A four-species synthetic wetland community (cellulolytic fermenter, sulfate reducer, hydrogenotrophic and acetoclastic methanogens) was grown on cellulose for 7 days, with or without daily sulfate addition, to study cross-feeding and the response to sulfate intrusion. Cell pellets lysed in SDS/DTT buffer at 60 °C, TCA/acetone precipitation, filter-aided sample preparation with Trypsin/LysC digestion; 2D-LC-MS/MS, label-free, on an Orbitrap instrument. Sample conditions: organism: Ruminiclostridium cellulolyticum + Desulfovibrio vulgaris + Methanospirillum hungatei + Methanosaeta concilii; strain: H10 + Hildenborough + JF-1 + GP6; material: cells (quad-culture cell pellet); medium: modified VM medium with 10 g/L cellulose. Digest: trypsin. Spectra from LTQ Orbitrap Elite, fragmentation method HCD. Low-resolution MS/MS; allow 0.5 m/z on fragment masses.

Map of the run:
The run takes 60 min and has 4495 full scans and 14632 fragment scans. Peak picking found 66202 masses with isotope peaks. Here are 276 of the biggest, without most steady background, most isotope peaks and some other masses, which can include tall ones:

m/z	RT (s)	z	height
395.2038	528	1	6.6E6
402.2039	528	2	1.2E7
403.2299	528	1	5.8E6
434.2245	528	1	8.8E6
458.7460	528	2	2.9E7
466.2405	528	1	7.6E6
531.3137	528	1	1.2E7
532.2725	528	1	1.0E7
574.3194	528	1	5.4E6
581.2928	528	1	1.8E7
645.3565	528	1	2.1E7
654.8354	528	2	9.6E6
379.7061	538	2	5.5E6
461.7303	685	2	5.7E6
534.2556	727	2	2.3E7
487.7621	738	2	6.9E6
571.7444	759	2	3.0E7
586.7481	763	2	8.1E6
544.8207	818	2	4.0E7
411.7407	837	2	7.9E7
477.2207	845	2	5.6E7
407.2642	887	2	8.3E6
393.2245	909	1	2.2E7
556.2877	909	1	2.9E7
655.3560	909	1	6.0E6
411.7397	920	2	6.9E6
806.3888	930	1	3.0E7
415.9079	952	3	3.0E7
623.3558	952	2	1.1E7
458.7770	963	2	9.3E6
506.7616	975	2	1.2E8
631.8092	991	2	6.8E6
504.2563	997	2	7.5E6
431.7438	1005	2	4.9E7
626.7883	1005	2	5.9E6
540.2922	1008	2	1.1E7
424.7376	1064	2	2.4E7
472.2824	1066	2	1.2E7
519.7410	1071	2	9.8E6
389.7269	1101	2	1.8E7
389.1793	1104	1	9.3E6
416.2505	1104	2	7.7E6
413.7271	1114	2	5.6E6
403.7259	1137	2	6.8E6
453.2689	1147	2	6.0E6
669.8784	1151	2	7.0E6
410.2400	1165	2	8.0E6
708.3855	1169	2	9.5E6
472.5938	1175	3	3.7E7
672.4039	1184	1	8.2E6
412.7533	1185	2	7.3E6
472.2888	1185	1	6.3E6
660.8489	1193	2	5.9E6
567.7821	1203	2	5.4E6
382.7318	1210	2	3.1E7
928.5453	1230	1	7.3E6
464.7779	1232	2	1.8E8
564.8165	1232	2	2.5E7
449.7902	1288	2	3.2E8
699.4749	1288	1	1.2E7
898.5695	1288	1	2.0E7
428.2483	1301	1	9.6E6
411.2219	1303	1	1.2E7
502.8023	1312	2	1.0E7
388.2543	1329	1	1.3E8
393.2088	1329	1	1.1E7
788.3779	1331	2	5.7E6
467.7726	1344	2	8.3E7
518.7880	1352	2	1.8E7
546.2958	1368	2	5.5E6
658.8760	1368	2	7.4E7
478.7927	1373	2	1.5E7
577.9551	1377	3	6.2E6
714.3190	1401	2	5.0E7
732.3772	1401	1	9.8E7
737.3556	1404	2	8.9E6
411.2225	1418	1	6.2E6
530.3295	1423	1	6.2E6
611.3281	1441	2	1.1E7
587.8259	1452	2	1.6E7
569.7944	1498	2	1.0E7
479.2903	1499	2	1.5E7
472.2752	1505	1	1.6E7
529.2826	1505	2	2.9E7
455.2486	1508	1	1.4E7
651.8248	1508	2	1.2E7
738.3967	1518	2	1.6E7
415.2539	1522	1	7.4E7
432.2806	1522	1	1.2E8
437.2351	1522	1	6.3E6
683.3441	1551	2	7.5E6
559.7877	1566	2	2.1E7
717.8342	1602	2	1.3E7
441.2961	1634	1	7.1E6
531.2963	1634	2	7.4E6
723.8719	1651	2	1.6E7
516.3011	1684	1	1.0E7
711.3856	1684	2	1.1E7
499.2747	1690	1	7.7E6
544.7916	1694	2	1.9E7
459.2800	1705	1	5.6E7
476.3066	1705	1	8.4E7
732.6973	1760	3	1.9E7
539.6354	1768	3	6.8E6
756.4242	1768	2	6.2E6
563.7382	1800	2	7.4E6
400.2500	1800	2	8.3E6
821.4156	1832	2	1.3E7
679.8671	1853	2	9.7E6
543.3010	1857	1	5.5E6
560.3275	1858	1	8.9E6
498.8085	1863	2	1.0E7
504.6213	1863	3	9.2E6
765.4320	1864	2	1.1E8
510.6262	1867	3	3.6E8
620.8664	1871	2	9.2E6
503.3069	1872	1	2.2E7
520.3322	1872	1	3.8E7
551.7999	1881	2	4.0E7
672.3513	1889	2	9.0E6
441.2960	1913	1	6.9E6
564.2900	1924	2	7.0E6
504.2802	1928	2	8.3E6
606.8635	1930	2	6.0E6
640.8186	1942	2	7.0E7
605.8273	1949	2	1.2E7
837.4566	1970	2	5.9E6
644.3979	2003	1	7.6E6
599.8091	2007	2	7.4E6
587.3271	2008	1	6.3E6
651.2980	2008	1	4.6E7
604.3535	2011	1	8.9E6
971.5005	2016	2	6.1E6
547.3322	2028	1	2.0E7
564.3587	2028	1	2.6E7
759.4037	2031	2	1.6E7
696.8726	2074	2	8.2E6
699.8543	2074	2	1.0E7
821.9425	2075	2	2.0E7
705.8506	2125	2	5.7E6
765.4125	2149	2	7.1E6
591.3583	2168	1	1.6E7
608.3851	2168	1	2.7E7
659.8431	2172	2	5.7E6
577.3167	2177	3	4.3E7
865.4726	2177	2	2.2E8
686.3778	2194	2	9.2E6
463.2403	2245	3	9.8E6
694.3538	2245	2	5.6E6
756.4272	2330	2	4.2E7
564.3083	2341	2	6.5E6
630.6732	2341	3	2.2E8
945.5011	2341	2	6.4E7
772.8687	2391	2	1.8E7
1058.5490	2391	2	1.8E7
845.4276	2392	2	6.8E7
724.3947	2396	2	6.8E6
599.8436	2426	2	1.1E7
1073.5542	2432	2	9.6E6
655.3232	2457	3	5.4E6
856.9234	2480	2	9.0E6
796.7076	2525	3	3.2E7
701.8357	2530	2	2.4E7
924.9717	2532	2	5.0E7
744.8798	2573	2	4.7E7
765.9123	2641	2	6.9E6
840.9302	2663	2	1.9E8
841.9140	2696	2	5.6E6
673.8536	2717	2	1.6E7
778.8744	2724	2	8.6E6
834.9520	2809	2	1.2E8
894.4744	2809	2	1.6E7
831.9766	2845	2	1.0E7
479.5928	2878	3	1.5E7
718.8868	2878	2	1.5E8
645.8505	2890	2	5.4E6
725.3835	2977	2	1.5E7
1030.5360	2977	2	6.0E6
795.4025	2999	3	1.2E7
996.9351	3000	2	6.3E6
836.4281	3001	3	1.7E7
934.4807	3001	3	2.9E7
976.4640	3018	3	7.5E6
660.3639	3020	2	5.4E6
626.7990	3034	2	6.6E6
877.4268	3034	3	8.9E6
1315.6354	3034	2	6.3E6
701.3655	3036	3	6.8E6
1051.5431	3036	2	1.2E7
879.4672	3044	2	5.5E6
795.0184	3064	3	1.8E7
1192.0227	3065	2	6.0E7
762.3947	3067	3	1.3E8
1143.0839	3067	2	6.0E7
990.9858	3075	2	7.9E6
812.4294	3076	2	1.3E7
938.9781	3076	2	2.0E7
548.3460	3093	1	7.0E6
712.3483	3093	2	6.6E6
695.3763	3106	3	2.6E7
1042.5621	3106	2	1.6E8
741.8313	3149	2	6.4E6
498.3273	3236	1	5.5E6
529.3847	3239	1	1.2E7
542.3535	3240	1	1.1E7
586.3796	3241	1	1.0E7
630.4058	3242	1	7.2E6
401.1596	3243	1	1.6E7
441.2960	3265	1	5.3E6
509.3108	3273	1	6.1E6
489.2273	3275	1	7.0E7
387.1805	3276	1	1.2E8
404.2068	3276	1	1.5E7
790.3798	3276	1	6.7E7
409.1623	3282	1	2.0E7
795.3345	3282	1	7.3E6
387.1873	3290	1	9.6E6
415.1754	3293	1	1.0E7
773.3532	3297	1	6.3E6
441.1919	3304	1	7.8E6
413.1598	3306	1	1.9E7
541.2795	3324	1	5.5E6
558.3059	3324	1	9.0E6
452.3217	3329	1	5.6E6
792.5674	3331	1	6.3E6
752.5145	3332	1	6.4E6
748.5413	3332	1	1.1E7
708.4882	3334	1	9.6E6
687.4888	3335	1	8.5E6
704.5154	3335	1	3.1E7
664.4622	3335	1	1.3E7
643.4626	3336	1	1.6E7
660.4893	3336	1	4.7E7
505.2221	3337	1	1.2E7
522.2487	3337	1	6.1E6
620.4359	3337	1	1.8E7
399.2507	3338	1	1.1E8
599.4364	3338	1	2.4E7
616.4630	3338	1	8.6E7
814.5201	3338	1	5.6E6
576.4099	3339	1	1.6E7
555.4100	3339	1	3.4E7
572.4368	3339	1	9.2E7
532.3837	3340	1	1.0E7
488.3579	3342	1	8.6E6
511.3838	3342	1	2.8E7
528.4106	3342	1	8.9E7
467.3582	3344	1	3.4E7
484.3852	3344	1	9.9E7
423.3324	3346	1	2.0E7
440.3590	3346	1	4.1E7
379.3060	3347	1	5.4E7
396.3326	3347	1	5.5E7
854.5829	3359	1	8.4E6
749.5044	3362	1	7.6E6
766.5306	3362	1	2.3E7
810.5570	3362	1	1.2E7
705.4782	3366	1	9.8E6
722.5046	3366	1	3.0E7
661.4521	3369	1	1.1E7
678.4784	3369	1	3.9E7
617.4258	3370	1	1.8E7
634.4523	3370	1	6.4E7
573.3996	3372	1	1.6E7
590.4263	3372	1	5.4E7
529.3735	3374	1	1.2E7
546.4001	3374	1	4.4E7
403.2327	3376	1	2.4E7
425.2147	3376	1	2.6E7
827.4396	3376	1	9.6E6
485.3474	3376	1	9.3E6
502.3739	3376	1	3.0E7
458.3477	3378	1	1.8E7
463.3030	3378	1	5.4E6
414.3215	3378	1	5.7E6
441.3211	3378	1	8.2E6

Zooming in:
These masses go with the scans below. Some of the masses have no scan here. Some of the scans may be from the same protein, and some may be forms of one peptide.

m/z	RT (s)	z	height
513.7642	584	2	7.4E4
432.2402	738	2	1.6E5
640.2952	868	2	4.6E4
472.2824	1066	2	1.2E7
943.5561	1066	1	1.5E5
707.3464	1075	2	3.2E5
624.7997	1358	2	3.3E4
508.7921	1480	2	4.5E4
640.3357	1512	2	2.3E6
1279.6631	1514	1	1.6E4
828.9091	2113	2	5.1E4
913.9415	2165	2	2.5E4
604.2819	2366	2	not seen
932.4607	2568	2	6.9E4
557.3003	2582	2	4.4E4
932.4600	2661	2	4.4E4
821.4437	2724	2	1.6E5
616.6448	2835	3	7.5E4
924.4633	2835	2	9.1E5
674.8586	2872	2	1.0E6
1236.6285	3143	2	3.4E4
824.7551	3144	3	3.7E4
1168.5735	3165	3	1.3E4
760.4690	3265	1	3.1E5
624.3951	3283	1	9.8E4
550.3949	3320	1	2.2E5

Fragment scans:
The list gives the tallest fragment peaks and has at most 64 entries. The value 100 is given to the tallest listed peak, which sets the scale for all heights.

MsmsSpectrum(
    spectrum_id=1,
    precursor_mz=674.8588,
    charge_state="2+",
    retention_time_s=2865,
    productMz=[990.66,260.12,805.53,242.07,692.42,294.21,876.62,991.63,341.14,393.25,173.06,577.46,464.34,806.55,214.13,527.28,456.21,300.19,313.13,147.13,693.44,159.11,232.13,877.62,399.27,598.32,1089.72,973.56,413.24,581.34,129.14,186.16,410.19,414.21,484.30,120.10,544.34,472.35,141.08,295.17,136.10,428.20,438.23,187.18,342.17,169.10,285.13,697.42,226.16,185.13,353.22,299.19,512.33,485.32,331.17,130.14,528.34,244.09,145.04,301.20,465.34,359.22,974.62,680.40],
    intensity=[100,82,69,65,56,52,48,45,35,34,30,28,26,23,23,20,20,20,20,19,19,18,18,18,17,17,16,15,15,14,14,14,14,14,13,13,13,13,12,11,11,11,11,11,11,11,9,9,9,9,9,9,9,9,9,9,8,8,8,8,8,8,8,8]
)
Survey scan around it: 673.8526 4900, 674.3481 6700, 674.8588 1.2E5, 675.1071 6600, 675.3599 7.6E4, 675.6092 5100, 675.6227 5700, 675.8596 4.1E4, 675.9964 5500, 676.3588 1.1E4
Explained peaks: 147.13 (y1), 294.21 (y2), 393.25 (y3), 464.34 (y4), 577.46 (y5), 692.42 (y6), 805.53 (y7), 876.62 (y8), 990.66 (y9), 1089.72 (y10), 173.06 (b2), 260.12 (b3), 359.22 (b4), 544.34 (b6), 129.14 (y1-H2O), 973.56 (y9-NH3), 242.07 (b3-H2O), 341.14 (b4-H2O), 456.21 (b5-NH3), 527.28 (b6-NH3), 145.04 (a2), 232.13 (a3), 331.17 (a4), 120.10 (immonium F), 465.34 (y4 isotope), 528.34 (b6-NH3 isotope), 693.44 (y6 isotope), 806.55 (y7 isotope), 877.62 (y8 isotope), 974.62 (y9-NH3 isotope), 991.63 (y9 isotope)
Assignment: DGSVNAIDLAVFK (confident)
From: cellulase (Ccel_1207, B8I0I9)

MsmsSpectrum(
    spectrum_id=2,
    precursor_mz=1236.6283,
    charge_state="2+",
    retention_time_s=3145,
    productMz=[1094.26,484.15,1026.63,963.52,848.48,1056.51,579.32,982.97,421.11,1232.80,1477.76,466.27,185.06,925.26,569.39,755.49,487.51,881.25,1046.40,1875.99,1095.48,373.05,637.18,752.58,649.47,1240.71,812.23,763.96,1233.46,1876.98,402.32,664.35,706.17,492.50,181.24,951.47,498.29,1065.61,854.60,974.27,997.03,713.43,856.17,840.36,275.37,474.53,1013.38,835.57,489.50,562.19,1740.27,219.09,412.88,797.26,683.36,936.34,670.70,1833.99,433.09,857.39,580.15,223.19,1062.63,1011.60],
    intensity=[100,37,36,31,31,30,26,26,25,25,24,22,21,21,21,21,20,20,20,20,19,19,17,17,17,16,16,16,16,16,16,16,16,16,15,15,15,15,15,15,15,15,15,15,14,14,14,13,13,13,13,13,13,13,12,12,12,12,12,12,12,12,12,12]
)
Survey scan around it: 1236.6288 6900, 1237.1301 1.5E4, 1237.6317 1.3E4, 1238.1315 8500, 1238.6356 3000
Explained peaks: 402.32 (y4), 664.35 (y6), 848.48 (y8), 963.52 (y9), 1062.63 (y10), 1232.80 (y12), 1875.99 (y18), 1094.26 (y21 2+), 185.06 (b2), 484.15 (b5), 1240.71 (b12), 466.27 (b5-H2O), 579.32 (b6-H2O), 569.39 (a6), 580.15 (b6-H2O isotope), 1876.98 (y18 isotope)
Assignment: SPTPTIGDINEDGLVDALDFAALK (probable)
From: cellulase (Ccel_1207, B8I0I9)

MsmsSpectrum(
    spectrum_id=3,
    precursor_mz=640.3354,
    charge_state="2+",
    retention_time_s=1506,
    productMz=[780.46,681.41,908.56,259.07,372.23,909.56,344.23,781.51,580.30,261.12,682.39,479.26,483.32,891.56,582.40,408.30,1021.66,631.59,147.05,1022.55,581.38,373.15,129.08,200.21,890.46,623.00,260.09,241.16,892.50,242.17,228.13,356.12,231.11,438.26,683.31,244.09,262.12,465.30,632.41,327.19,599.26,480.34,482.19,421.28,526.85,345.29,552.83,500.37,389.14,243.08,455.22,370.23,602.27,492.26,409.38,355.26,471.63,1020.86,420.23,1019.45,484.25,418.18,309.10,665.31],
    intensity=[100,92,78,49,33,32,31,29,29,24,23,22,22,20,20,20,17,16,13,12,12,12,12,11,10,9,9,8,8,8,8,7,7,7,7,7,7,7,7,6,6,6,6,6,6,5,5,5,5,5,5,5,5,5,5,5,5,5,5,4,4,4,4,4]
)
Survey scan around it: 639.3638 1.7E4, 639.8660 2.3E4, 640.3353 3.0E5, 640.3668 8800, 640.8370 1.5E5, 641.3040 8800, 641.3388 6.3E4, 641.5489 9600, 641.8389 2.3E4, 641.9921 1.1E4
Explained peaks: 147.05 (y1), 261.12 (y2), 408.30 (y3), 479.26 (y4), 580.30 (y5), 681.41 (y6), 780.46 (y7), 908.56 (y8), 1021.66 (y9), 259.07 (b3), 372.23 (b4), 500.37 (b5), 599.26 (b6), 1019.45 (b10), 129.08 (y1-H2O), 244.09 (y2-NH3), 890.46 (y8-H2O), 891.56 (y8-NH3), 241.16 (b3-H2O), 355.26 (b4-NH3), 482.19 (b5-H2O), 483.32 (b5-NH3), 582.40 (b6-NH3), 231.11 (a3), 344.23 (a4), 631.59 (parent-H2O 2+), 373.15 (b4 isotope), 409.38 (y3 isotope), 480.34 (y4 isotope), 484.25 (b5-NH3 isotope), 781.51 (y7 isotope), 892.50 (y8-NH3 isotope), 909.56 (y8 isotope), 1022.55 (y9 isotope)
Assignment: GSNLQVTTAFNK (confident)
From: Hydrogenase, Fe-only (Ccel_2303, B8I4Y6)

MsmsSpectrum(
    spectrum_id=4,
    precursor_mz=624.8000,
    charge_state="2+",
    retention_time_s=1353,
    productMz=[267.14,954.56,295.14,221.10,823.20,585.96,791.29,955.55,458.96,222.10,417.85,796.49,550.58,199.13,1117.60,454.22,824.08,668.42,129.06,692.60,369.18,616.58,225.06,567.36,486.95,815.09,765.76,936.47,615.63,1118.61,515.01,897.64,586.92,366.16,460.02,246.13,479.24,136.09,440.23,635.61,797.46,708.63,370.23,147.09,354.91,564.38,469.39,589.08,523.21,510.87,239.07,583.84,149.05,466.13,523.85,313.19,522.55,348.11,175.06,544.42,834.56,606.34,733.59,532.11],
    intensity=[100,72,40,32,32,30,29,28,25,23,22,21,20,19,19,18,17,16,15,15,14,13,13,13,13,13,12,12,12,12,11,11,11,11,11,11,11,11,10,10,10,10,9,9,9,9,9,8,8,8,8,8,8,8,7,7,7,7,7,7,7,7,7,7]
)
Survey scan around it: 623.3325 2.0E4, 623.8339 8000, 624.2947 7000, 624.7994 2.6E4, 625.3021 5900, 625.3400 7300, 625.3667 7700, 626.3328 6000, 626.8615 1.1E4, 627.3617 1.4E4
Explained peaks: 147.09 (y1), 454.22 (y4), 567.36 (y5), 668.42 (y6), 796.49 (y8), 897.64 (y9), 954.56 (y10), 1117.60 (y11), 295.14 (b2), 129.06 (y1-H2O), 267.14 (a2), 136.09 (immonium Y), 797.46 (y8 isotope), 955.55 (y10 isotope), 1118.61 (y11 isotope)
Assignment: MYGTGATIYGSK (confident)
From: cellulase (Ccel_1207, B8I0I9)

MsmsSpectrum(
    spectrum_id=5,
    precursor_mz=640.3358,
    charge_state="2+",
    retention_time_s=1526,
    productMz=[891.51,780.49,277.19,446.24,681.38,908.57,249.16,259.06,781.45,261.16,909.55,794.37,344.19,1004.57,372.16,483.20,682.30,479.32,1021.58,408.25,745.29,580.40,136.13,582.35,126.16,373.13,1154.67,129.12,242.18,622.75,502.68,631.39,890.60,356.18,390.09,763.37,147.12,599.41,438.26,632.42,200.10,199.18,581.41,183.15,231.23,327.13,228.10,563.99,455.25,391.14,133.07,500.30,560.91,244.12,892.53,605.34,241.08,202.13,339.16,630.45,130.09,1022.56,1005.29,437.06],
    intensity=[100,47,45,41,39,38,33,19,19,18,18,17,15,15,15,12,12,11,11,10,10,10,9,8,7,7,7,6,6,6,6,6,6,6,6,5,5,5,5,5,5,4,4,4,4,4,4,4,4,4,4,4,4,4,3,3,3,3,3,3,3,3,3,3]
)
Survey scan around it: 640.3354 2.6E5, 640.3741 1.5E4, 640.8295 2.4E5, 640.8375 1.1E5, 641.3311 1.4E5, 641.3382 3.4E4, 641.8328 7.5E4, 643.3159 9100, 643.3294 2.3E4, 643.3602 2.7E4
Same precursor as scan 3 and at about the same time. Recurring here: that scan's y2, y3, y4, y5, y6, y7, y8 and y9.
Explained peaks: 147.12 (y1), 261.16 (y2), 408.25 (y3), 479.32 (y4), 580.40 (y5), 681.38 (y6), 780.49 (y7), 908.57 (y8), 1021.58 (y9), 259.06 (b3), 372.16 (b4), 500.30 (b5), 599.41 (b6), 129.12 (y1-H2O), 244.12 (y2-NH3), 763.37 (y7-NH3), 891.51 (y8-NH3), 1004.57 (y9-NH3), 241.08 (b3-H2O), 242.18 (b3-NH3), 483.20 (b5-NH3), 582.35 (b6-NH3), 231.23 (a3), 344.19 (a4), 631.39 (parent-H2O 2+), 682.30 (y6 isotope), 781.45 (y7 isotope), 892.53 (y8-NH3 isotope), 909.55 (y8 isotope), 1022.56 (y9 isotope)
Assignment: GSNLQVTTAFNK (confident)
From: Hydrogenase, Fe-only (Ccel_2303, B8I4Y6)

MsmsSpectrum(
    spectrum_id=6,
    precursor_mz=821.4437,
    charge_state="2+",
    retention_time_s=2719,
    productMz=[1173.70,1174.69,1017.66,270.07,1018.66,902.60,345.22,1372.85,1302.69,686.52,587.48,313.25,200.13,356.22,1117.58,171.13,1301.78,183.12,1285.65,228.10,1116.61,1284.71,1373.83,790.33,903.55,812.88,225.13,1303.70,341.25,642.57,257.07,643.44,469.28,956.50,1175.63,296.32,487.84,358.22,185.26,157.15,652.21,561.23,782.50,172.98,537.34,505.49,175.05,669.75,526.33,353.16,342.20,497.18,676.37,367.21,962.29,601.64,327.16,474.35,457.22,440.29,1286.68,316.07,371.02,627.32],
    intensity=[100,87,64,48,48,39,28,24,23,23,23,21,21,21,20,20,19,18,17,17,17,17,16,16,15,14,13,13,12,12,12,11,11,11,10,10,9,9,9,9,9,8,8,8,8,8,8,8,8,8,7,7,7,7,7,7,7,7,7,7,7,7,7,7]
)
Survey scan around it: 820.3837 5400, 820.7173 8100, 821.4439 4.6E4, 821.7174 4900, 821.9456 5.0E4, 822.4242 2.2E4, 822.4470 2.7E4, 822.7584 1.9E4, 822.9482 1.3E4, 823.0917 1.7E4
Explained peaks: 345.22 (y3), 474.35 (y4), 587.48 (y5), 686.52 (y6), 902.60 (y8), 1017.66 (y9), 1116.61 (y10), 1173.70 (y11), 1301.78 (y12), 1372.85 (y13), 171.13 (b2), 341.25 (b4), 469.28 (b5), 526.33 (b6), 956.50 (b10), 157.15 (y1-H2O), 457.22 (y4-NH3), 1284.71 (y12-NH3), 642.57 (y12-H2O 2+), 313.25 (a4), 903.55 (y8 isotope), 1018.66 (y9 isotope), 1174.69 (y11 isotope), 1373.83 (y13 isotope)
Assignment: IGVAQGVDSEVLEGLR (confident)
From: Rubrerythrin (Ccel_0902, B8I8P1)

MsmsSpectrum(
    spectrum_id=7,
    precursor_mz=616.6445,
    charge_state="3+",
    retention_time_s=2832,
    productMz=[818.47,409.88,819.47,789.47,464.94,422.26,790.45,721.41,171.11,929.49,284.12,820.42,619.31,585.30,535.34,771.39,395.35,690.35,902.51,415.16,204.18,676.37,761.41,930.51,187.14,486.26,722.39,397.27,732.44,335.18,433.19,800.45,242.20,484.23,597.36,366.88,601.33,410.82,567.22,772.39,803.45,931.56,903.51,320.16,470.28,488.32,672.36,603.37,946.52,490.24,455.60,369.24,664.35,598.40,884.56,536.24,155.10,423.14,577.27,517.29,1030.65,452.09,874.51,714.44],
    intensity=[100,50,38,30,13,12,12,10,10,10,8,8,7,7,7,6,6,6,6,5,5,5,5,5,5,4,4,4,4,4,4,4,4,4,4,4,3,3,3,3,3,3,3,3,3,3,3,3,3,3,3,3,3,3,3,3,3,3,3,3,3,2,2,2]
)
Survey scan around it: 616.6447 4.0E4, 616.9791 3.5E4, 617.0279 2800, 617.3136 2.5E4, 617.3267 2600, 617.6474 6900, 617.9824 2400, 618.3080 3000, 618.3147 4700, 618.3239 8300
Explained peaks: 204.18 (y2), 335.18 (y3), 422.26 (y4), 535.34 (y5), 664.35 (y6), 721.41 (y7), 818.47 (y8), 409.88 (y8 2+), 946.52 (y9), 171.11 (b2), 470.28 (b5), 585.30 (b6), 732.44 (b7), 789.47 (b8), 902.51 (b9), 1030.65 (b10), 187.14 (y2-NH3), 517.29 (y5-H2O), 800.45 (y8-H2O), 929.49 (y9-NH3), 464.94 (y9-H2O 2+), 771.39 (b8-H2O), 423.14 (y4 isotope), 536.24 (y5 isotope), 722.39 (y7 isotope), 772.39 (b8-H2O isotope), 790.45 (b8 isotope), 819.47 (y8 isotope), 903.51 (b9 isotope), 930.51 (y9-NH3 isotope)
Assignment: VAIGEDFGLQPGEISMGK (confident)
From: Hydrogenase, Fe-only (Ccel_2303, B8I4Y6)

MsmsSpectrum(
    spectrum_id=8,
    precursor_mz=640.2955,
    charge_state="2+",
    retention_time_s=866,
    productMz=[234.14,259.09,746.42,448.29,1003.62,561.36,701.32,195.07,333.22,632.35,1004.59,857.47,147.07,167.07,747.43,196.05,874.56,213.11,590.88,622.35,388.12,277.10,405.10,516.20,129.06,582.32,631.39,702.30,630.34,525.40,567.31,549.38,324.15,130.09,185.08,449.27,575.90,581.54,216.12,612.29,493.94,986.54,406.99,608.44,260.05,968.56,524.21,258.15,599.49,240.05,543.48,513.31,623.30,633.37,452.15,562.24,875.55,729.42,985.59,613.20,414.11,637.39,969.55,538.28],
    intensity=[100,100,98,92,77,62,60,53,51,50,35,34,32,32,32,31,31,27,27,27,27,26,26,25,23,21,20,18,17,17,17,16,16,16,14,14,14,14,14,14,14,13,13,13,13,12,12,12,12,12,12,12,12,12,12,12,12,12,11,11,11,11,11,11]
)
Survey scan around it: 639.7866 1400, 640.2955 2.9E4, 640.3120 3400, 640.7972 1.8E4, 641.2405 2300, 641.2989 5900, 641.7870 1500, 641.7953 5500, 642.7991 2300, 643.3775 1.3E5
Explained peaks: 147.07 (y1), 234.14 (y2), 333.22 (y3), 448.29 (y4), 561.36 (y5), 632.35 (y6), 746.42 (y7), 874.56 (y8), 1003.62 (y9), 575.90 (y10 2+), 277.10 (b2), 129.06 (y1-H2O), 216.12 (y2-H2O), 729.42 (y7-NH3), 986.54 (y9-NH3), 259.09 (b2-H2O), 388.12 (b3-H2O), 516.20 (b4-H2O), 701.32 (b6-H2O), 631.39 (parent-H2O 2+), 449.27 (y4 isotope), 562.24 (y5 isotope), 633.37 (y6 isotope), 747.43 (y7 isotope), 875.55 (y8 isotope), 1004.59 (y9 isotope)
Assignment: EM(ox)EQNALDVSK (confident)
From: Methyl-accepting chemotaxis sensory transducer (Ccel_2886, B8I880)

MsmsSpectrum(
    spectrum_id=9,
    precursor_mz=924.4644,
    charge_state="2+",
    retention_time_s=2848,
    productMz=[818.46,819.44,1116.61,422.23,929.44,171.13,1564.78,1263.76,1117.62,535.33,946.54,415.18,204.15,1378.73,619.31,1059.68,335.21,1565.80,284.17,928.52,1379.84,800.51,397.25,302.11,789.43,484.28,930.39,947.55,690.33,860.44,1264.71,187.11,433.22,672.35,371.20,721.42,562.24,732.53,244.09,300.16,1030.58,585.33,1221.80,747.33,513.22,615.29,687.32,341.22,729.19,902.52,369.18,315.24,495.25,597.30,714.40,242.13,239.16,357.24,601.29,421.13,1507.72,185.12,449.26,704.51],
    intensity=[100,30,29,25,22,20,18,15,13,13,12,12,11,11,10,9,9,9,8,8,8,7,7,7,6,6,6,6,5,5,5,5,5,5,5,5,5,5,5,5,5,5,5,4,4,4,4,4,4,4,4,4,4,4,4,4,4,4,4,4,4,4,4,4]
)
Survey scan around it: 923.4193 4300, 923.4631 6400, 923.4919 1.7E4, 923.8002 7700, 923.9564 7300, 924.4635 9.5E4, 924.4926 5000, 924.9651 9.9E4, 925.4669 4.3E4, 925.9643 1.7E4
The same neutral mass as scan 7, in a different charge state and at about the same time. Recurring here: that scan's b10, y2, y3, y4, y5, y7, y8 and y9.
Explained peaks: 204.15 (y2), 335.21 (y3), 422.23 (y4), 535.33 (y5), 721.42 (y7), 818.46 (y8), 946.54 (y9), 1059.68 (y10), 1116.61 (y11), 1263.76 (y12), 1378.73 (y13), 1507.72 (y14), 1564.78 (y15), 171.13 (b2), 284.17 (b3), 341.22 (b4), 585.33 (b6), 732.53 (b7), 789.43 (b8), 902.52 (b9), 1030.58 (b10), 187.11 (y2-NH3), 800.51 (y8-H2O), 928.52 (y9-H2O), 929.44 (y9-NH3), 714.40 (b7-H2O), 819.44 (y8 isotope), 930.39 (y9-NH3 isotope), 947.55 (y9 isotope), 1117.62 (y11 isotope), 1264.71 (y12 isotope), 1379.84 (y13 isotope), 1565.80 (y15 isotope)
Assignment: VAIGEDFGLQPGEISMGK (confident)
From: Hydrogenase, Fe-only (Ccel_2303, B8I4Y6)

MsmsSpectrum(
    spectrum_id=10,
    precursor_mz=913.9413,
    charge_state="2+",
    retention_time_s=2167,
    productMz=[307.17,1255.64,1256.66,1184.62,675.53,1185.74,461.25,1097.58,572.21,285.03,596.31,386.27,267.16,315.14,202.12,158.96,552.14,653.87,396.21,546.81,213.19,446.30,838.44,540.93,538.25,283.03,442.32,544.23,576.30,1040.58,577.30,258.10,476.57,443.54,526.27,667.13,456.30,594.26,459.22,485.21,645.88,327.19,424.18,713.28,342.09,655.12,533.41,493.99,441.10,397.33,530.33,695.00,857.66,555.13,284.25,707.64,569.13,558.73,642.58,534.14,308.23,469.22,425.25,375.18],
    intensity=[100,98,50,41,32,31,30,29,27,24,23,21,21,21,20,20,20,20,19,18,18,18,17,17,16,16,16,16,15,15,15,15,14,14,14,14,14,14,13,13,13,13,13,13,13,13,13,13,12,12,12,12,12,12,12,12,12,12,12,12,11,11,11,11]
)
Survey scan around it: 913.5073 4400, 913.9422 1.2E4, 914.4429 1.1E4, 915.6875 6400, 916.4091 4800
Explained peaks: 461.25 (y4), 576.30 (y5), 675.53 (y6), 838.44 (y7), 1040.58 (y9), 1097.58 (y10), 1184.62 (y11), 1255.64 (y12), 258.10 (b3), 459.22 (b5), 572.21 (b6), 327.19 (b4-H2O), 442.32 (b5-NH3), 1185.74 (y11 isotope), 1256.66 (y12 isotope)
Assignment: SAVSNIASGSDYVDNLSK (confident)
From: Methyl-accepting chemotaxis sensory transducer (Ccel_2886, B8I880)

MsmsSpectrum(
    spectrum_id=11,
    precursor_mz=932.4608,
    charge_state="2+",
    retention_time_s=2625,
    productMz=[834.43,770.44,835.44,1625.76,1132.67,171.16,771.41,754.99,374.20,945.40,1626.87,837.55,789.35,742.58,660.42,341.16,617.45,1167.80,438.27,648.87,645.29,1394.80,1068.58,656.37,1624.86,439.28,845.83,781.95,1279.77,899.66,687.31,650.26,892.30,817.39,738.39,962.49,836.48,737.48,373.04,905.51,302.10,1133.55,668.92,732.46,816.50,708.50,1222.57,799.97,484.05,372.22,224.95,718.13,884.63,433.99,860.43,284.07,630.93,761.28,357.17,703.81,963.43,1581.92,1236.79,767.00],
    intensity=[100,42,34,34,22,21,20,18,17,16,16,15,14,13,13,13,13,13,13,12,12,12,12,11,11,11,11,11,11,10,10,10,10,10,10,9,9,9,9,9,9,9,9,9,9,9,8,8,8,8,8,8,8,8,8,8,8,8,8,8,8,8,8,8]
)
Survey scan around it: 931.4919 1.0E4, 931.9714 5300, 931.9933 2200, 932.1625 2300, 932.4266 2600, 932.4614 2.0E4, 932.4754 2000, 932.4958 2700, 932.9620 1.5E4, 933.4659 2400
Compared with scan 9, this peptide measures about 15.99 Da heavier. The peaks in common include that scan's b2, b3, b4, b7 and b8. Moved by the same mass: that scan's y4 to 438.27, y7 to 737.48, y8 to 834.43, y9 to 962.49, y11 to 1132.67.
Explained peaks: 438.27 (y4), 737.48 (y7), 834.43 (y8), 962.49 (y9), 1132.67 (y11), 1279.77 (y12), 1394.80 (y13), 171.16 (b2), 284.07 (b3), 341.16 (b4), 732.46 (b7), 789.35 (b8), 816.50 (y8-H2O), 817.39 (y8-NH3), 945.40 (y9-NH3), 884.63 (b9-H2O), 761.28 (a8), 835.44 (y8 isotope), 1133.55 (y11 isotope)
Assignment: VAIGEDFGLQPGEISM(ox)GK (confident)
From: Hydrogenase, Fe-only (Ccel_2303, B8I4Y6)

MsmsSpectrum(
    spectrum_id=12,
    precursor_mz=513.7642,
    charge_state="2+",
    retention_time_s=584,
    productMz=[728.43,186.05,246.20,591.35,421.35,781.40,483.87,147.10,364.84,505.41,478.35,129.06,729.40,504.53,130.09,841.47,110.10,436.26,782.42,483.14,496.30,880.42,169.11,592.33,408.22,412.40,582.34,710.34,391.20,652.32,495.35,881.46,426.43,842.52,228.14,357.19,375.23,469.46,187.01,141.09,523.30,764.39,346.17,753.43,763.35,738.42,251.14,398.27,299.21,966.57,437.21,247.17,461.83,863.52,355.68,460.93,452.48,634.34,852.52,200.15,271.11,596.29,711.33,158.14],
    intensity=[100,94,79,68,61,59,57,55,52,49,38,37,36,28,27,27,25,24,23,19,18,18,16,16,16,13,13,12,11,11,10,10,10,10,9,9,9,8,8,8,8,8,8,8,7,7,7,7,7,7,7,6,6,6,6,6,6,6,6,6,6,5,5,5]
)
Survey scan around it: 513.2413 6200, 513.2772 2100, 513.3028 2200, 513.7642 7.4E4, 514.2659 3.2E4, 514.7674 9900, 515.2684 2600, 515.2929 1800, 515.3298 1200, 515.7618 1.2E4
Explained peaks: 147.10 (y1), 246.20 (y2), 375.23 (y3), 591.35 (y5), 728.43 (y6), 364.84 (y6 2+), 841.47 (y7), 421.35 (y7 2+), 478.35 (y8 2+), 186.05 (b2), 299.21 (b3), 436.26 (b4), 523.30 (b5), 652.32 (b6), 781.40 (b7), 391.20 (b7 2+), 880.42 (b8), 129.06 (y1-H2O), 228.14 (y2-H2O), 357.19 (y3-H2O), 710.34 (y6-H2O), 355.68 (y6-H2O 2+), 412.40 (y7-H2O 2+), 469.46 (y8-H2O 2+), 169.11 (b2-NH3), 634.34 (b6-H2O), 763.35 (b7-H2O), 764.39 (b7-NH3), 863.52 (b8-NH3), 158.14 (a2), 271.11 (a3), 408.22 (a4), 753.43 (a7), 852.52 (a8), 110.10 (immonium H), 437.21 (b4 isotope), 592.33 (y5 isotope), 729.40 (y6 isotope), 782.42 (b7 isotope), 842.52 (y7 isotope), 881.46 (b8 isotope)
Assignment: ANIHSEEVK (confident)
From: Septum formation initiator (Ccel_3081, B8I047)

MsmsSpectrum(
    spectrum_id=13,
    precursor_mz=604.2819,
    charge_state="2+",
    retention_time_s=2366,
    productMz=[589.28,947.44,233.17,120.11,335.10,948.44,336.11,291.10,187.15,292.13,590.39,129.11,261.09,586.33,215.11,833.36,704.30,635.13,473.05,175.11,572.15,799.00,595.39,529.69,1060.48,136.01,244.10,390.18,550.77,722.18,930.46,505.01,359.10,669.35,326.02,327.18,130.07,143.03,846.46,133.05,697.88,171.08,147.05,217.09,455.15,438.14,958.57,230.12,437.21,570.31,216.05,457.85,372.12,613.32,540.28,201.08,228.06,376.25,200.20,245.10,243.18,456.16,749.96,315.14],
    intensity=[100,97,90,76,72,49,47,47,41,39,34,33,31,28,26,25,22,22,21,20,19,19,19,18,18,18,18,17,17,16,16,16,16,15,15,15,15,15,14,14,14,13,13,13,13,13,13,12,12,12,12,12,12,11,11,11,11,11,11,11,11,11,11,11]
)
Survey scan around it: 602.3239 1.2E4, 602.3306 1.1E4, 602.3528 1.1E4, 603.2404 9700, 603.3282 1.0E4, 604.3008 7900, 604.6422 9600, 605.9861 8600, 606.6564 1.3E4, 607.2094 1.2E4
Explained peaks: 175.11 (y1), 589.28 (y4), 704.30 (y5), 833.36 (y6), 947.44 (y7), 1060.48 (y8), 261.09 (b2), 243.18 (b2-H2O), 233.17 (a2), 595.39 (parent-H2O 2+), 590.39 (y4 isotope), 948.44 (y7 isotope)
Assignment: FLNEDPWMR (probable)
From: Conserved carboxylase region (Ccel_1736, B8I2U4)

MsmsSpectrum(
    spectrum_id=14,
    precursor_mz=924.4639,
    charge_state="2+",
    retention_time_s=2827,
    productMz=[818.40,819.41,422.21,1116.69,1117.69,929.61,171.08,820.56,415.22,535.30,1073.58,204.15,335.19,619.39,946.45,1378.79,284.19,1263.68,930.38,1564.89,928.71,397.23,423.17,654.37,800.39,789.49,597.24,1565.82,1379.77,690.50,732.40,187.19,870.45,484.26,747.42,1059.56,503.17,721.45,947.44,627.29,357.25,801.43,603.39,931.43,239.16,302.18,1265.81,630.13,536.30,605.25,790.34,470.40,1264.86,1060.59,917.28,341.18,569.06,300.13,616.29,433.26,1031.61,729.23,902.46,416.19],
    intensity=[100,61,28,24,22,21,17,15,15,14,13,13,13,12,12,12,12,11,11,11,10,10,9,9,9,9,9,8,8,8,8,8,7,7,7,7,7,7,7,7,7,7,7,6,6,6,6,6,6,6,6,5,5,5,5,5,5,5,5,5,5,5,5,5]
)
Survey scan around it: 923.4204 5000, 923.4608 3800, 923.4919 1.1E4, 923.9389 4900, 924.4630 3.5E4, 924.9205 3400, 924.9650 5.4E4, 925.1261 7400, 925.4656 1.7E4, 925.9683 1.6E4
The same precursor as scan 9 and at about the same time. The peaks in common include that scan's y7, y8, y9, y10, y11, y12, y13 and y15.
Explained peaks: 204.15 (y2), 335.19 (y3), 422.21 (y4), 535.30 (y5), 721.45 (y7), 818.40 (y8), 946.45 (y9), 1059.56 (y10), 1116.69 (y11), 1263.68 (y12), 1378.79 (y13), 1564.89 (y15), 171.08 (b2), 284.19 (b3), 341.18 (b4), 470.40 (b5), 732.40 (b7), 789.49 (b8), 902.46 (b9), 187.19 (y2-NH3), 800.39 (y8-H2O), 423.17 (y4 isotope), 536.30 (y5 isotope), 790.34 (b8 isotope), 819.41 (y8 isotope), 947.44 (y9 isotope), 1060.59 (y10 isotope), 1264.86 (y12 isotope), 1379.77 (y13 isotope), 1565.82 (y15 isotope)
Assignment: VAIGEDFGLQPGEISMGK (confident)
From: Hydrogenase, Fe-only (Ccel_2303, B8I4Y6)

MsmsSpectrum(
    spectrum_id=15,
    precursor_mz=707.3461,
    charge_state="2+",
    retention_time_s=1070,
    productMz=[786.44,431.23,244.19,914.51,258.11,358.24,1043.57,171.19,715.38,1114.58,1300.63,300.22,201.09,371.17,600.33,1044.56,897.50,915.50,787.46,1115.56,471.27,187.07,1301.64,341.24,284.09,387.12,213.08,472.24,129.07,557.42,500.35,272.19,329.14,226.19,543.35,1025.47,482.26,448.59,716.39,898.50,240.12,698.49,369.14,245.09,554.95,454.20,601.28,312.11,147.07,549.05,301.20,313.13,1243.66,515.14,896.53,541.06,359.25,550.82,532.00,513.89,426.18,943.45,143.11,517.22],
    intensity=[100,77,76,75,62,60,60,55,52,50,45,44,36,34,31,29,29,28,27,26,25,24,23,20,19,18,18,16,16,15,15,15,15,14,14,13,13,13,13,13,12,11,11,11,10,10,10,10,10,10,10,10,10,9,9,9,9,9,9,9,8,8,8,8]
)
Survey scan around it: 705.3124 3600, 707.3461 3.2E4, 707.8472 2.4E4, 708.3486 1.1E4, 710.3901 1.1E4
Explained peaks: 147.07 (y1), 543.35 (y5), 786.44 (y7), 915.50 (y8), 1043.57 (y9), 284.09 (b3), 371.17 (b4), 129.07 (y1-H2O), 244.19 (y2-H2O), 358.24 (y3-NH3), 897.50 (y8-H2O), 482.26 (b5-NH3), 471.27 (a5), 698.49 (parent-H2O 2+), 359.25 (y3-NH3 isotope), 787.46 (y7 isotope), 898.50 (y8-H2O isotope), 1044.56 (y9 isotope)
Assignment: EPGSKENEAPIDK (confident)
From: S-layer domain protein (Ccel_1547, B8I273)

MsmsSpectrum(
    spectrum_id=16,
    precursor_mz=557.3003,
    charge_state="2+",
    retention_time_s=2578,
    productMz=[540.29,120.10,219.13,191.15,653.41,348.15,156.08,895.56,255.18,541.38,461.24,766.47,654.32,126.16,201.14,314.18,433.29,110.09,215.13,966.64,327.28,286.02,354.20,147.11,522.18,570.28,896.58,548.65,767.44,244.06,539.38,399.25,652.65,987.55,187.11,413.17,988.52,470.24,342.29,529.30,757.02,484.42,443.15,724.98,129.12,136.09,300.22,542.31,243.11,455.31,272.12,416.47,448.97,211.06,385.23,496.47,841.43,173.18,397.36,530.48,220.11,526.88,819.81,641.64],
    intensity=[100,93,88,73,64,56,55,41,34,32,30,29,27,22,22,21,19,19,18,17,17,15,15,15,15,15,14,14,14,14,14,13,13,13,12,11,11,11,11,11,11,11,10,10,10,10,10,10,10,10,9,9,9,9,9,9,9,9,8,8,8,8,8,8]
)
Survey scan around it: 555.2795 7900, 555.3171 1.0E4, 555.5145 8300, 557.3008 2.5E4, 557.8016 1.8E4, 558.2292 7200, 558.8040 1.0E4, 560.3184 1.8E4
Explained peaks: 156.08 (y1), 255.18 (y2), 354.20 (y3), 540.29 (y5), 653.41 (y6), 327.28 (y6 2+), 766.47 (y7), 895.56 (y8), 966.64 (y9), 219.13 (b2), 348.15 (b3), 461.24 (b4), 201.14 (b2-H2O), 443.15 (b4-H2O), 841.43 (b8-H2O), 191.15 (a2), 433.29 (a4), 110.09 (immonium H), 541.38 (y5 isotope), 654.32 (y6 isotope), 767.44 (y7 isotope), 896.58 (y8 isotope)
Assignment: FAELLGEVVH (confident)
From: Rubrerythrin (Ccel_0902, B8I8P1)

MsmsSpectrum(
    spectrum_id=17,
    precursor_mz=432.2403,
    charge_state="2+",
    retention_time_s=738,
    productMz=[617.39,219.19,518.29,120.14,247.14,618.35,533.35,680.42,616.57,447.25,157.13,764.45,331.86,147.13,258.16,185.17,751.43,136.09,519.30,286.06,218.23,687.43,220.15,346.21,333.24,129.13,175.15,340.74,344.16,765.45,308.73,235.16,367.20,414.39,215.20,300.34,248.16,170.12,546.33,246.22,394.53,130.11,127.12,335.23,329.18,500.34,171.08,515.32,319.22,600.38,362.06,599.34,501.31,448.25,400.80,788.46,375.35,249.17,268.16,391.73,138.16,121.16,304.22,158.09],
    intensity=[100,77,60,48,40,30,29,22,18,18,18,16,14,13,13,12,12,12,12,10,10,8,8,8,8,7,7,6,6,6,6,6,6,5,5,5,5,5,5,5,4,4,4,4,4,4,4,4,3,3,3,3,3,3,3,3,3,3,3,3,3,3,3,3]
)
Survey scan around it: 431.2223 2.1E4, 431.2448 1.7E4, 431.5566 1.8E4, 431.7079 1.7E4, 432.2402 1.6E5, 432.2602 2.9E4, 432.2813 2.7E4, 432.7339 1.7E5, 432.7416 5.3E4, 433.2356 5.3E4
Explained peaks: 175.15 (y1), 447.25 (y4), 518.29 (y5), 617.39 (y6), 764.45 (y7), 247.14 (b2), 157.13 (y1-H2O), 599.34 (y6-H2O), 600.38 (y6-NH3), 219.19 (a2), 120.14 (immonium F), 448.25 (y4 isotope), 519.30 (y5 isotope), 618.35 (y6 isotope), 765.45 (y7 isotope)
Assignment: VFVATNGR (confident)
From: cellulase (Ccel_1207, B8I0I9)

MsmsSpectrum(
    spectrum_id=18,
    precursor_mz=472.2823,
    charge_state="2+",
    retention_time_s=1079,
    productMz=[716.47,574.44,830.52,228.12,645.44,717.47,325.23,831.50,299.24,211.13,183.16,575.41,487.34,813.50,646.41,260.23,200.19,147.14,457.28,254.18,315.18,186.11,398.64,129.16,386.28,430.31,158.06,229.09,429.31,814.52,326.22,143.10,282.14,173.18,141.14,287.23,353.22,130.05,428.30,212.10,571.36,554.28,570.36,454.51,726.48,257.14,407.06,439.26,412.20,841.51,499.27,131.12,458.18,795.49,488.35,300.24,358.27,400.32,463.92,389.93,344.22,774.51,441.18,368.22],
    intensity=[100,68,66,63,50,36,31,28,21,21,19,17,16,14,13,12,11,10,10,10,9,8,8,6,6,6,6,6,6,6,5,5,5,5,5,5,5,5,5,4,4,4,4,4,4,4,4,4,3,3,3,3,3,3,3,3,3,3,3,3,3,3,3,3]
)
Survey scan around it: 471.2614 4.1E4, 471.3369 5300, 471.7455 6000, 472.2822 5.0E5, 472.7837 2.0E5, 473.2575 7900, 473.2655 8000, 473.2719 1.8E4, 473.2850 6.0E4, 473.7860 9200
Explained peaks: 147.14 (y1), 260.23 (y2), 430.31 (y4), 487.34 (y5), 574.44 (y6), 645.44 (y7), 716.47 (y8), 830.52 (y9), 228.12 (b2), 299.24 (b3), 457.28 (b5), 571.36 (b7), 129.16 (y1-H2O), 813.50 (y9-NH3), 211.13 (b2-NH3), 282.14 (b3-NH3), 353.22 (b4-NH3), 439.26 (b5-H2O), 554.28 (b7-NH3), 200.19 (a2), 429.31 (a5), 458.18 (b5 isotope), 488.35 (y5 isotope), 575.41 (y6 isotope), 646.41 (y7 isotope), 717.47 (y8 isotope), 814.52 (y9-NH3 isotope), 831.50 (y9 isotope)
Assignment: INAASGGLIK (confident)
From: cellulase (Ccel_1207, B8I0I9)

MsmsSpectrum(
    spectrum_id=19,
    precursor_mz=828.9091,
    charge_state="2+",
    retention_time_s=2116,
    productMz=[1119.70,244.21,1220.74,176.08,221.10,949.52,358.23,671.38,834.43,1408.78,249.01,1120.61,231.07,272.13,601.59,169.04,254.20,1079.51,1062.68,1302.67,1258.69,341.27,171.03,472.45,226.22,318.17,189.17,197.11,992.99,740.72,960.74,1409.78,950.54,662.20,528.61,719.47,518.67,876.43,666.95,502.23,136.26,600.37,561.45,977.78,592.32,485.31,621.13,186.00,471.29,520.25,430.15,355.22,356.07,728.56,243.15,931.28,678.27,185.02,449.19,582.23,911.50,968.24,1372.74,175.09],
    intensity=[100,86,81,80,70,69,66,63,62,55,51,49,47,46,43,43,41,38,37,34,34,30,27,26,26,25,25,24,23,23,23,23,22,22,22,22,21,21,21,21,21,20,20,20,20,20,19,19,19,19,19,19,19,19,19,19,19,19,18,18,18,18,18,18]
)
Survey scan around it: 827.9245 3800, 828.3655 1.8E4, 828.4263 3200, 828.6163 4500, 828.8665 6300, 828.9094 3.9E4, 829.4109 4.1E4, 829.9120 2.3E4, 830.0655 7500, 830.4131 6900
Explained peaks: 244.21 (y2), 358.23 (y3), 471.29 (y4), 600.37 (y5), 671.38 (y6), 834.43 (y7), 949.52 (y8), 1062.68 (y9), 1119.70 (y10), 1220.74 (y11), 1408.78 (y13), 226.22 (y2-H2O), 341.27 (y3-NH3), 231.07 (b2-H2O), 318.17 (b3-H2O), 520.25 (b5-H2O), 221.10 (a2), 136.26 (immonium Y), 950.54 (y8 isotope), 1120.61 (y10 isotope), 1409.78 (y13 isotope)
Assignment: FTSTTGLDYAELNPK (confident)
From: cellulase (Ccel_1207, B8I0I9)

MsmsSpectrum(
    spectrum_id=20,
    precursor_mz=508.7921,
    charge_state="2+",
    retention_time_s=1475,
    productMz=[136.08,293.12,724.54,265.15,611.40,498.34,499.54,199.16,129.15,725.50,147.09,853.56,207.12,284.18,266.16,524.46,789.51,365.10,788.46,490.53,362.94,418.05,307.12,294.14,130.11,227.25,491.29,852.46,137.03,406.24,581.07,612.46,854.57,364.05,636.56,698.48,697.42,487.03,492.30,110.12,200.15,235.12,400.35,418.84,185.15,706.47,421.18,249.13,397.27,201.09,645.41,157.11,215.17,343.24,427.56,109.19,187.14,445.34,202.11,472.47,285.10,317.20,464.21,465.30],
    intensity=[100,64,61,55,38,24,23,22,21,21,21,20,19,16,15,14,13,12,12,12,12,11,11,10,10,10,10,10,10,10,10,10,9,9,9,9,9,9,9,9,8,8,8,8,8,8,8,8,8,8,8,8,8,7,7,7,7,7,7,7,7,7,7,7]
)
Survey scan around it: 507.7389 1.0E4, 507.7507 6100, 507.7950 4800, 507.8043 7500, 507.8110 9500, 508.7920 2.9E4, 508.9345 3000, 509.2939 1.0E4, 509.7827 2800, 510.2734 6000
Explained peaks: 147.09 (y1), 284.18 (y2), 397.27 (y3), 498.34 (y4), 611.40 (y5), 724.54 (y6), 362.94 (y6 2+), 853.56 (y7), 293.12 (b2), 406.24 (b3), 129.15 (y1-H2O), 706.47 (y6-H2O), 852.46 (b7-H2O), 265.15 (a2), 110.12 (immonium H), 612.46 (y5 isotope), 725.50 (y6 isotope), 854.57 (y7 isotope)
Assignment: YEIITLHK (confident)
From: Acetylornithine aminotransferase (argD, B8I8A6)

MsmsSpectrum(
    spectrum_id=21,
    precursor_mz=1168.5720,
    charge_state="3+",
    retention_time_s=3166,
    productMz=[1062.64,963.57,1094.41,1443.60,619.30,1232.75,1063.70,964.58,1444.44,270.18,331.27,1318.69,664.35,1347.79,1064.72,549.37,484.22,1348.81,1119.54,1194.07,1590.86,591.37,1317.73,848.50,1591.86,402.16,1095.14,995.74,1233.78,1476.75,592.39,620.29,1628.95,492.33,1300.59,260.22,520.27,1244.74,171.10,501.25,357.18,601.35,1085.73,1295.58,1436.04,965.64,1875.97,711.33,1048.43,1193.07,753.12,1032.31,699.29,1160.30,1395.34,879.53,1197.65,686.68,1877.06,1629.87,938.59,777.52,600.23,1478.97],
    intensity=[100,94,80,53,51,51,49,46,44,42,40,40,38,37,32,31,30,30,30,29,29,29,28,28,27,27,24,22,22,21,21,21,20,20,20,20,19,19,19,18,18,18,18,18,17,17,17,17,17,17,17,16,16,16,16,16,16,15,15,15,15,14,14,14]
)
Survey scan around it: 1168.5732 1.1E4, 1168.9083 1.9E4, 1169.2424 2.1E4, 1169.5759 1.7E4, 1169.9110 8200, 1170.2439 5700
Compared with scan 2, the neutral mass is about 1031.45 Da heavier. Shared peaks include that scan's y4, y6, y8, y9, y10, y12, y18 and y21 2+.
Explained peaks: 260.22 (y2), 331.27 (y3), 402.16 (y4), 549.37 (y5), 664.35 (y6), 777.52 (y7), 848.50 (y8), 963.57 (y9), 1062.64 (y10), 1232.75 (y12), 1347.79 (y13), 1476.75 (y14), 1590.86 (y15), 1875.97 (y18), 938.59 (y18 2+), 1094.41 (y21 2+), 1193.07 (y23 2+), 1443.60 (y28 2+), 171.10 (b2), 270.18 (b3), 619.30 (b6), 1119.54 (b11), 1317.73 (b13), 1628.95 (b16), 601.35 (b6-H2O), 1300.59 (b13-NH3), 591.37 (a6), 620.29 (b6 isotope), 964.58 (y9 isotope), 1063.70 (y10 isotope), 1233.78 (y12 isotope), 1348.81 (y13 isotope), 1591.86 (y15 isotope), 1629.87 (b16 isotope), 1877.06 (y18 isotope)
Assignment: GIVYGEPNSDSPTPTIGDINEDGLVDALDFAALK (confident)
From: cellulase (Ccel_1207, B8I0I9)

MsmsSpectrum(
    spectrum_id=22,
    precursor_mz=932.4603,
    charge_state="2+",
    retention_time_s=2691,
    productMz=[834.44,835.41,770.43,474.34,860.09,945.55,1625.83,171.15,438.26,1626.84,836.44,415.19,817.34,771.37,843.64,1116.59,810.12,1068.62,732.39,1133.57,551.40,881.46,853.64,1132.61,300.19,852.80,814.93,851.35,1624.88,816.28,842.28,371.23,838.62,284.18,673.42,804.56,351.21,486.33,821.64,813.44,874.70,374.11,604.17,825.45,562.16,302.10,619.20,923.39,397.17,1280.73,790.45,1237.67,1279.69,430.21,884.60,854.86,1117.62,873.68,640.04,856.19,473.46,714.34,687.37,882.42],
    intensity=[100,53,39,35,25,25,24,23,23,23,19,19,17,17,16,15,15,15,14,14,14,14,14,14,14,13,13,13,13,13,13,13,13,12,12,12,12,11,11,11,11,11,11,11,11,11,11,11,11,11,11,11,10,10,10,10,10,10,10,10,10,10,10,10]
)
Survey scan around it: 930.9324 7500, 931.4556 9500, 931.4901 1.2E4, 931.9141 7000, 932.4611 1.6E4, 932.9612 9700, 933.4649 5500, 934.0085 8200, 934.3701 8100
The same precursor as scan 11. Shared peaks include scan 11's b2, b3, b7, y4, y8, y11 and y12.
Explained peaks: 351.21 (y3), 438.26 (y4), 551.40 (y5), 834.44 (y8), 1132.61 (y11), 1279.69 (y12), 171.15 (b2), 284.18 (b3), 732.39 (b7), 714.34 (b7-H2O), 923.39 (parent-H2O 2+), 835.41 (y8 isotope)
Assignment: VAIGEDFGLQPGEISM(ox)GK (probable)
From: Hydrogenase, Fe-only (Ccel_2303, B8I4Y6)

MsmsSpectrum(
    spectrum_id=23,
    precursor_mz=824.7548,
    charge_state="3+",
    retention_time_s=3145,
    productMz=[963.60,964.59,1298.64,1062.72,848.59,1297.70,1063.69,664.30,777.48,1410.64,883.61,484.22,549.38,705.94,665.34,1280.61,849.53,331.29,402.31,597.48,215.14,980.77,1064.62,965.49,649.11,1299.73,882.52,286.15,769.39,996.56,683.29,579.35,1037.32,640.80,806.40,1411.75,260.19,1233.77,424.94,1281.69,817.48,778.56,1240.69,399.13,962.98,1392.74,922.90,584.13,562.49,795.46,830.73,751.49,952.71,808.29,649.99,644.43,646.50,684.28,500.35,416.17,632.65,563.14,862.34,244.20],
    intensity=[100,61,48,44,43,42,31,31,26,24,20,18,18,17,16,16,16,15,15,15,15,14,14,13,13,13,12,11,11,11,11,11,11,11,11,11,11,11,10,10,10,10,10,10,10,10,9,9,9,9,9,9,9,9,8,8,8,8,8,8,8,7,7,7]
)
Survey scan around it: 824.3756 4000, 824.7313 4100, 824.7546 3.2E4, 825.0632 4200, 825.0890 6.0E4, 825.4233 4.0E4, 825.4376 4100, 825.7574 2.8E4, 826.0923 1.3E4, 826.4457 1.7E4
Same neutral mass as scan 2, at another charge and at about the same time. Shared peaks include that scan's b5, b12, y4, y6, y9 and y10.
Explained peaks: 260.19 (y2), 331.29 (y3), 402.31 (y4), 549.38 (y5), 664.30 (y6), 777.48 (y7), 424.94 (y8 2+), 963.60 (y9), 1062.72 (y10), 286.15 (b3), 484.22 (b5), 597.48 (b6), 769.39 (b8), 882.52 (b9), 996.56 (b10), 1240.69 (b12), 1297.70 (b13), 1410.64 (b14), 705.94 (b14 2+), 646.50 (y6-H2O), 579.35 (b6-H2O), 751.49 (b8-H2O), 1392.74 (b14-H2O), 848.59 (y8 or b17 2+), 665.34 (y6 isotope), 778.56 (y7 isotope), 964.59 (y9 isotope), 1063.69 (y10 isotope), 1411.75 (b14 isotope)
Assignment: SPTPTIGDINEDGLVDALDFAALK (confident)
From: cellulase (Ccel_1207, B8I0I9)

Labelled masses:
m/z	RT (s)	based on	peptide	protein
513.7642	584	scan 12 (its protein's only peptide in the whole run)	ANIHSEEVK	Septum formation initiator (B8I047) (rests on one peptide)
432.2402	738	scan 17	VFVATNGR	cellulase (B8I0I9)
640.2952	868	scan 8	EM(ox)EQNALDVSK	Methyl-accepting chemotaxis sensory transducer (B8I880)
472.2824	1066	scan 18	INAASGGLIK	cellulase (B8I0I9)
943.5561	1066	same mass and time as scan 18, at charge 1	INAASGGLIK	cellulase (B8I0I9)
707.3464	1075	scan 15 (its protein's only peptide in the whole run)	EPGSKENEAPIDK	S-layer domain protein (B8I273) (rests on one peptide)
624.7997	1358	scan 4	MYGTGATIYGSK	cellulase (B8I0I9)
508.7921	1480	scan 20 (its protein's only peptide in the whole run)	YEIITLHK	argD (rests on one peptide)
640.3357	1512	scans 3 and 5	GSNLQVTTAFNK	Hydrogenase, Fe-only (B8I4Y6)
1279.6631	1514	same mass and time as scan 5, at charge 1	GSNLQVTTAFNK	Hydrogenase, Fe-only (B8I4Y6)
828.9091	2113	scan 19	FTSTTGLDYAELNPK	cellulase (B8I0I9)
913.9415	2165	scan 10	SAVSNIASGSDYVDNLSK	Methyl-accepting chemotaxis sensory transducer (B8I880)
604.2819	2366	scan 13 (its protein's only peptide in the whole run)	FLNEDPWMR	Conserved carboxylase region (B8I2U4) (rests on one peptide)
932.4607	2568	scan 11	VAIGEDFGLQPGEISM(ox)GK	Hydrogenase, Fe-only (B8I4Y6)
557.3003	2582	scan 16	FAELLGEVVH	Rubrerythrin (B8I8P1)
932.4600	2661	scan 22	VAIGEDFGLQPGEISM(ox)GK	Hydrogenase, Fe-only (B8I4Y6)
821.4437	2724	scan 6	IGVAQGVDSEVLEGLR	Rubrerythrin (B8I8P1)
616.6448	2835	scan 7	VAIGEDFGLQPGEISMGK	Hydrogenase, Fe-only (B8I4Y6)
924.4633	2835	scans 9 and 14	VAIGEDFGLQPGEISMGK	Hydrogenase, Fe-only (B8I4Y6)
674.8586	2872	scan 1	DGSVNAIDLAVFK	cellulase (B8I0I9)
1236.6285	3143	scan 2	SPTPTIGDINEDGLVDALDFAALK	cellulase (B8I0I9)
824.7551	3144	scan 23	SPTPTIGDINEDGLVDALDFAALK	cellulase (B8I0I9)
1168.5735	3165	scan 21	GIVYGEPNSDSPTPTIGDINEDGLVDALDFAALK	cellulase (B8I0I9)
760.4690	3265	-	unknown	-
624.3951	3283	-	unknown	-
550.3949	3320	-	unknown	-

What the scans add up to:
- Scans 1, 2, 4, 17, 18, 19, 21 and 23: 7 peptides of cellulase (Ccel_1207, B8I0I9). These scans cover residues 418-427, 457-468, 534-548, 788-829 and 851-863 of its 873 residues.
- Scans 3, 5, 7, 9, 11, 14 and 22: 2 peptides of Hydrogenase, Fe-only (Ccel_2303, B8I4Y6). These scans cover residues 170-181 and 233-250 of its 562 residues.
- Scans 6 and 16: 2 peptides of Rubrerythrin (Ccel_0902, B8I8P1). These scans cover residues 48-63 and 109-118 of its 181 residues.
- Scans 8 and 10: 2 peptides of Methyl-accepting chemotaxis sensory transducer (Ccel_2886, B8I880). These scans cover residues 271-288 and 376-386 of its 494 residues.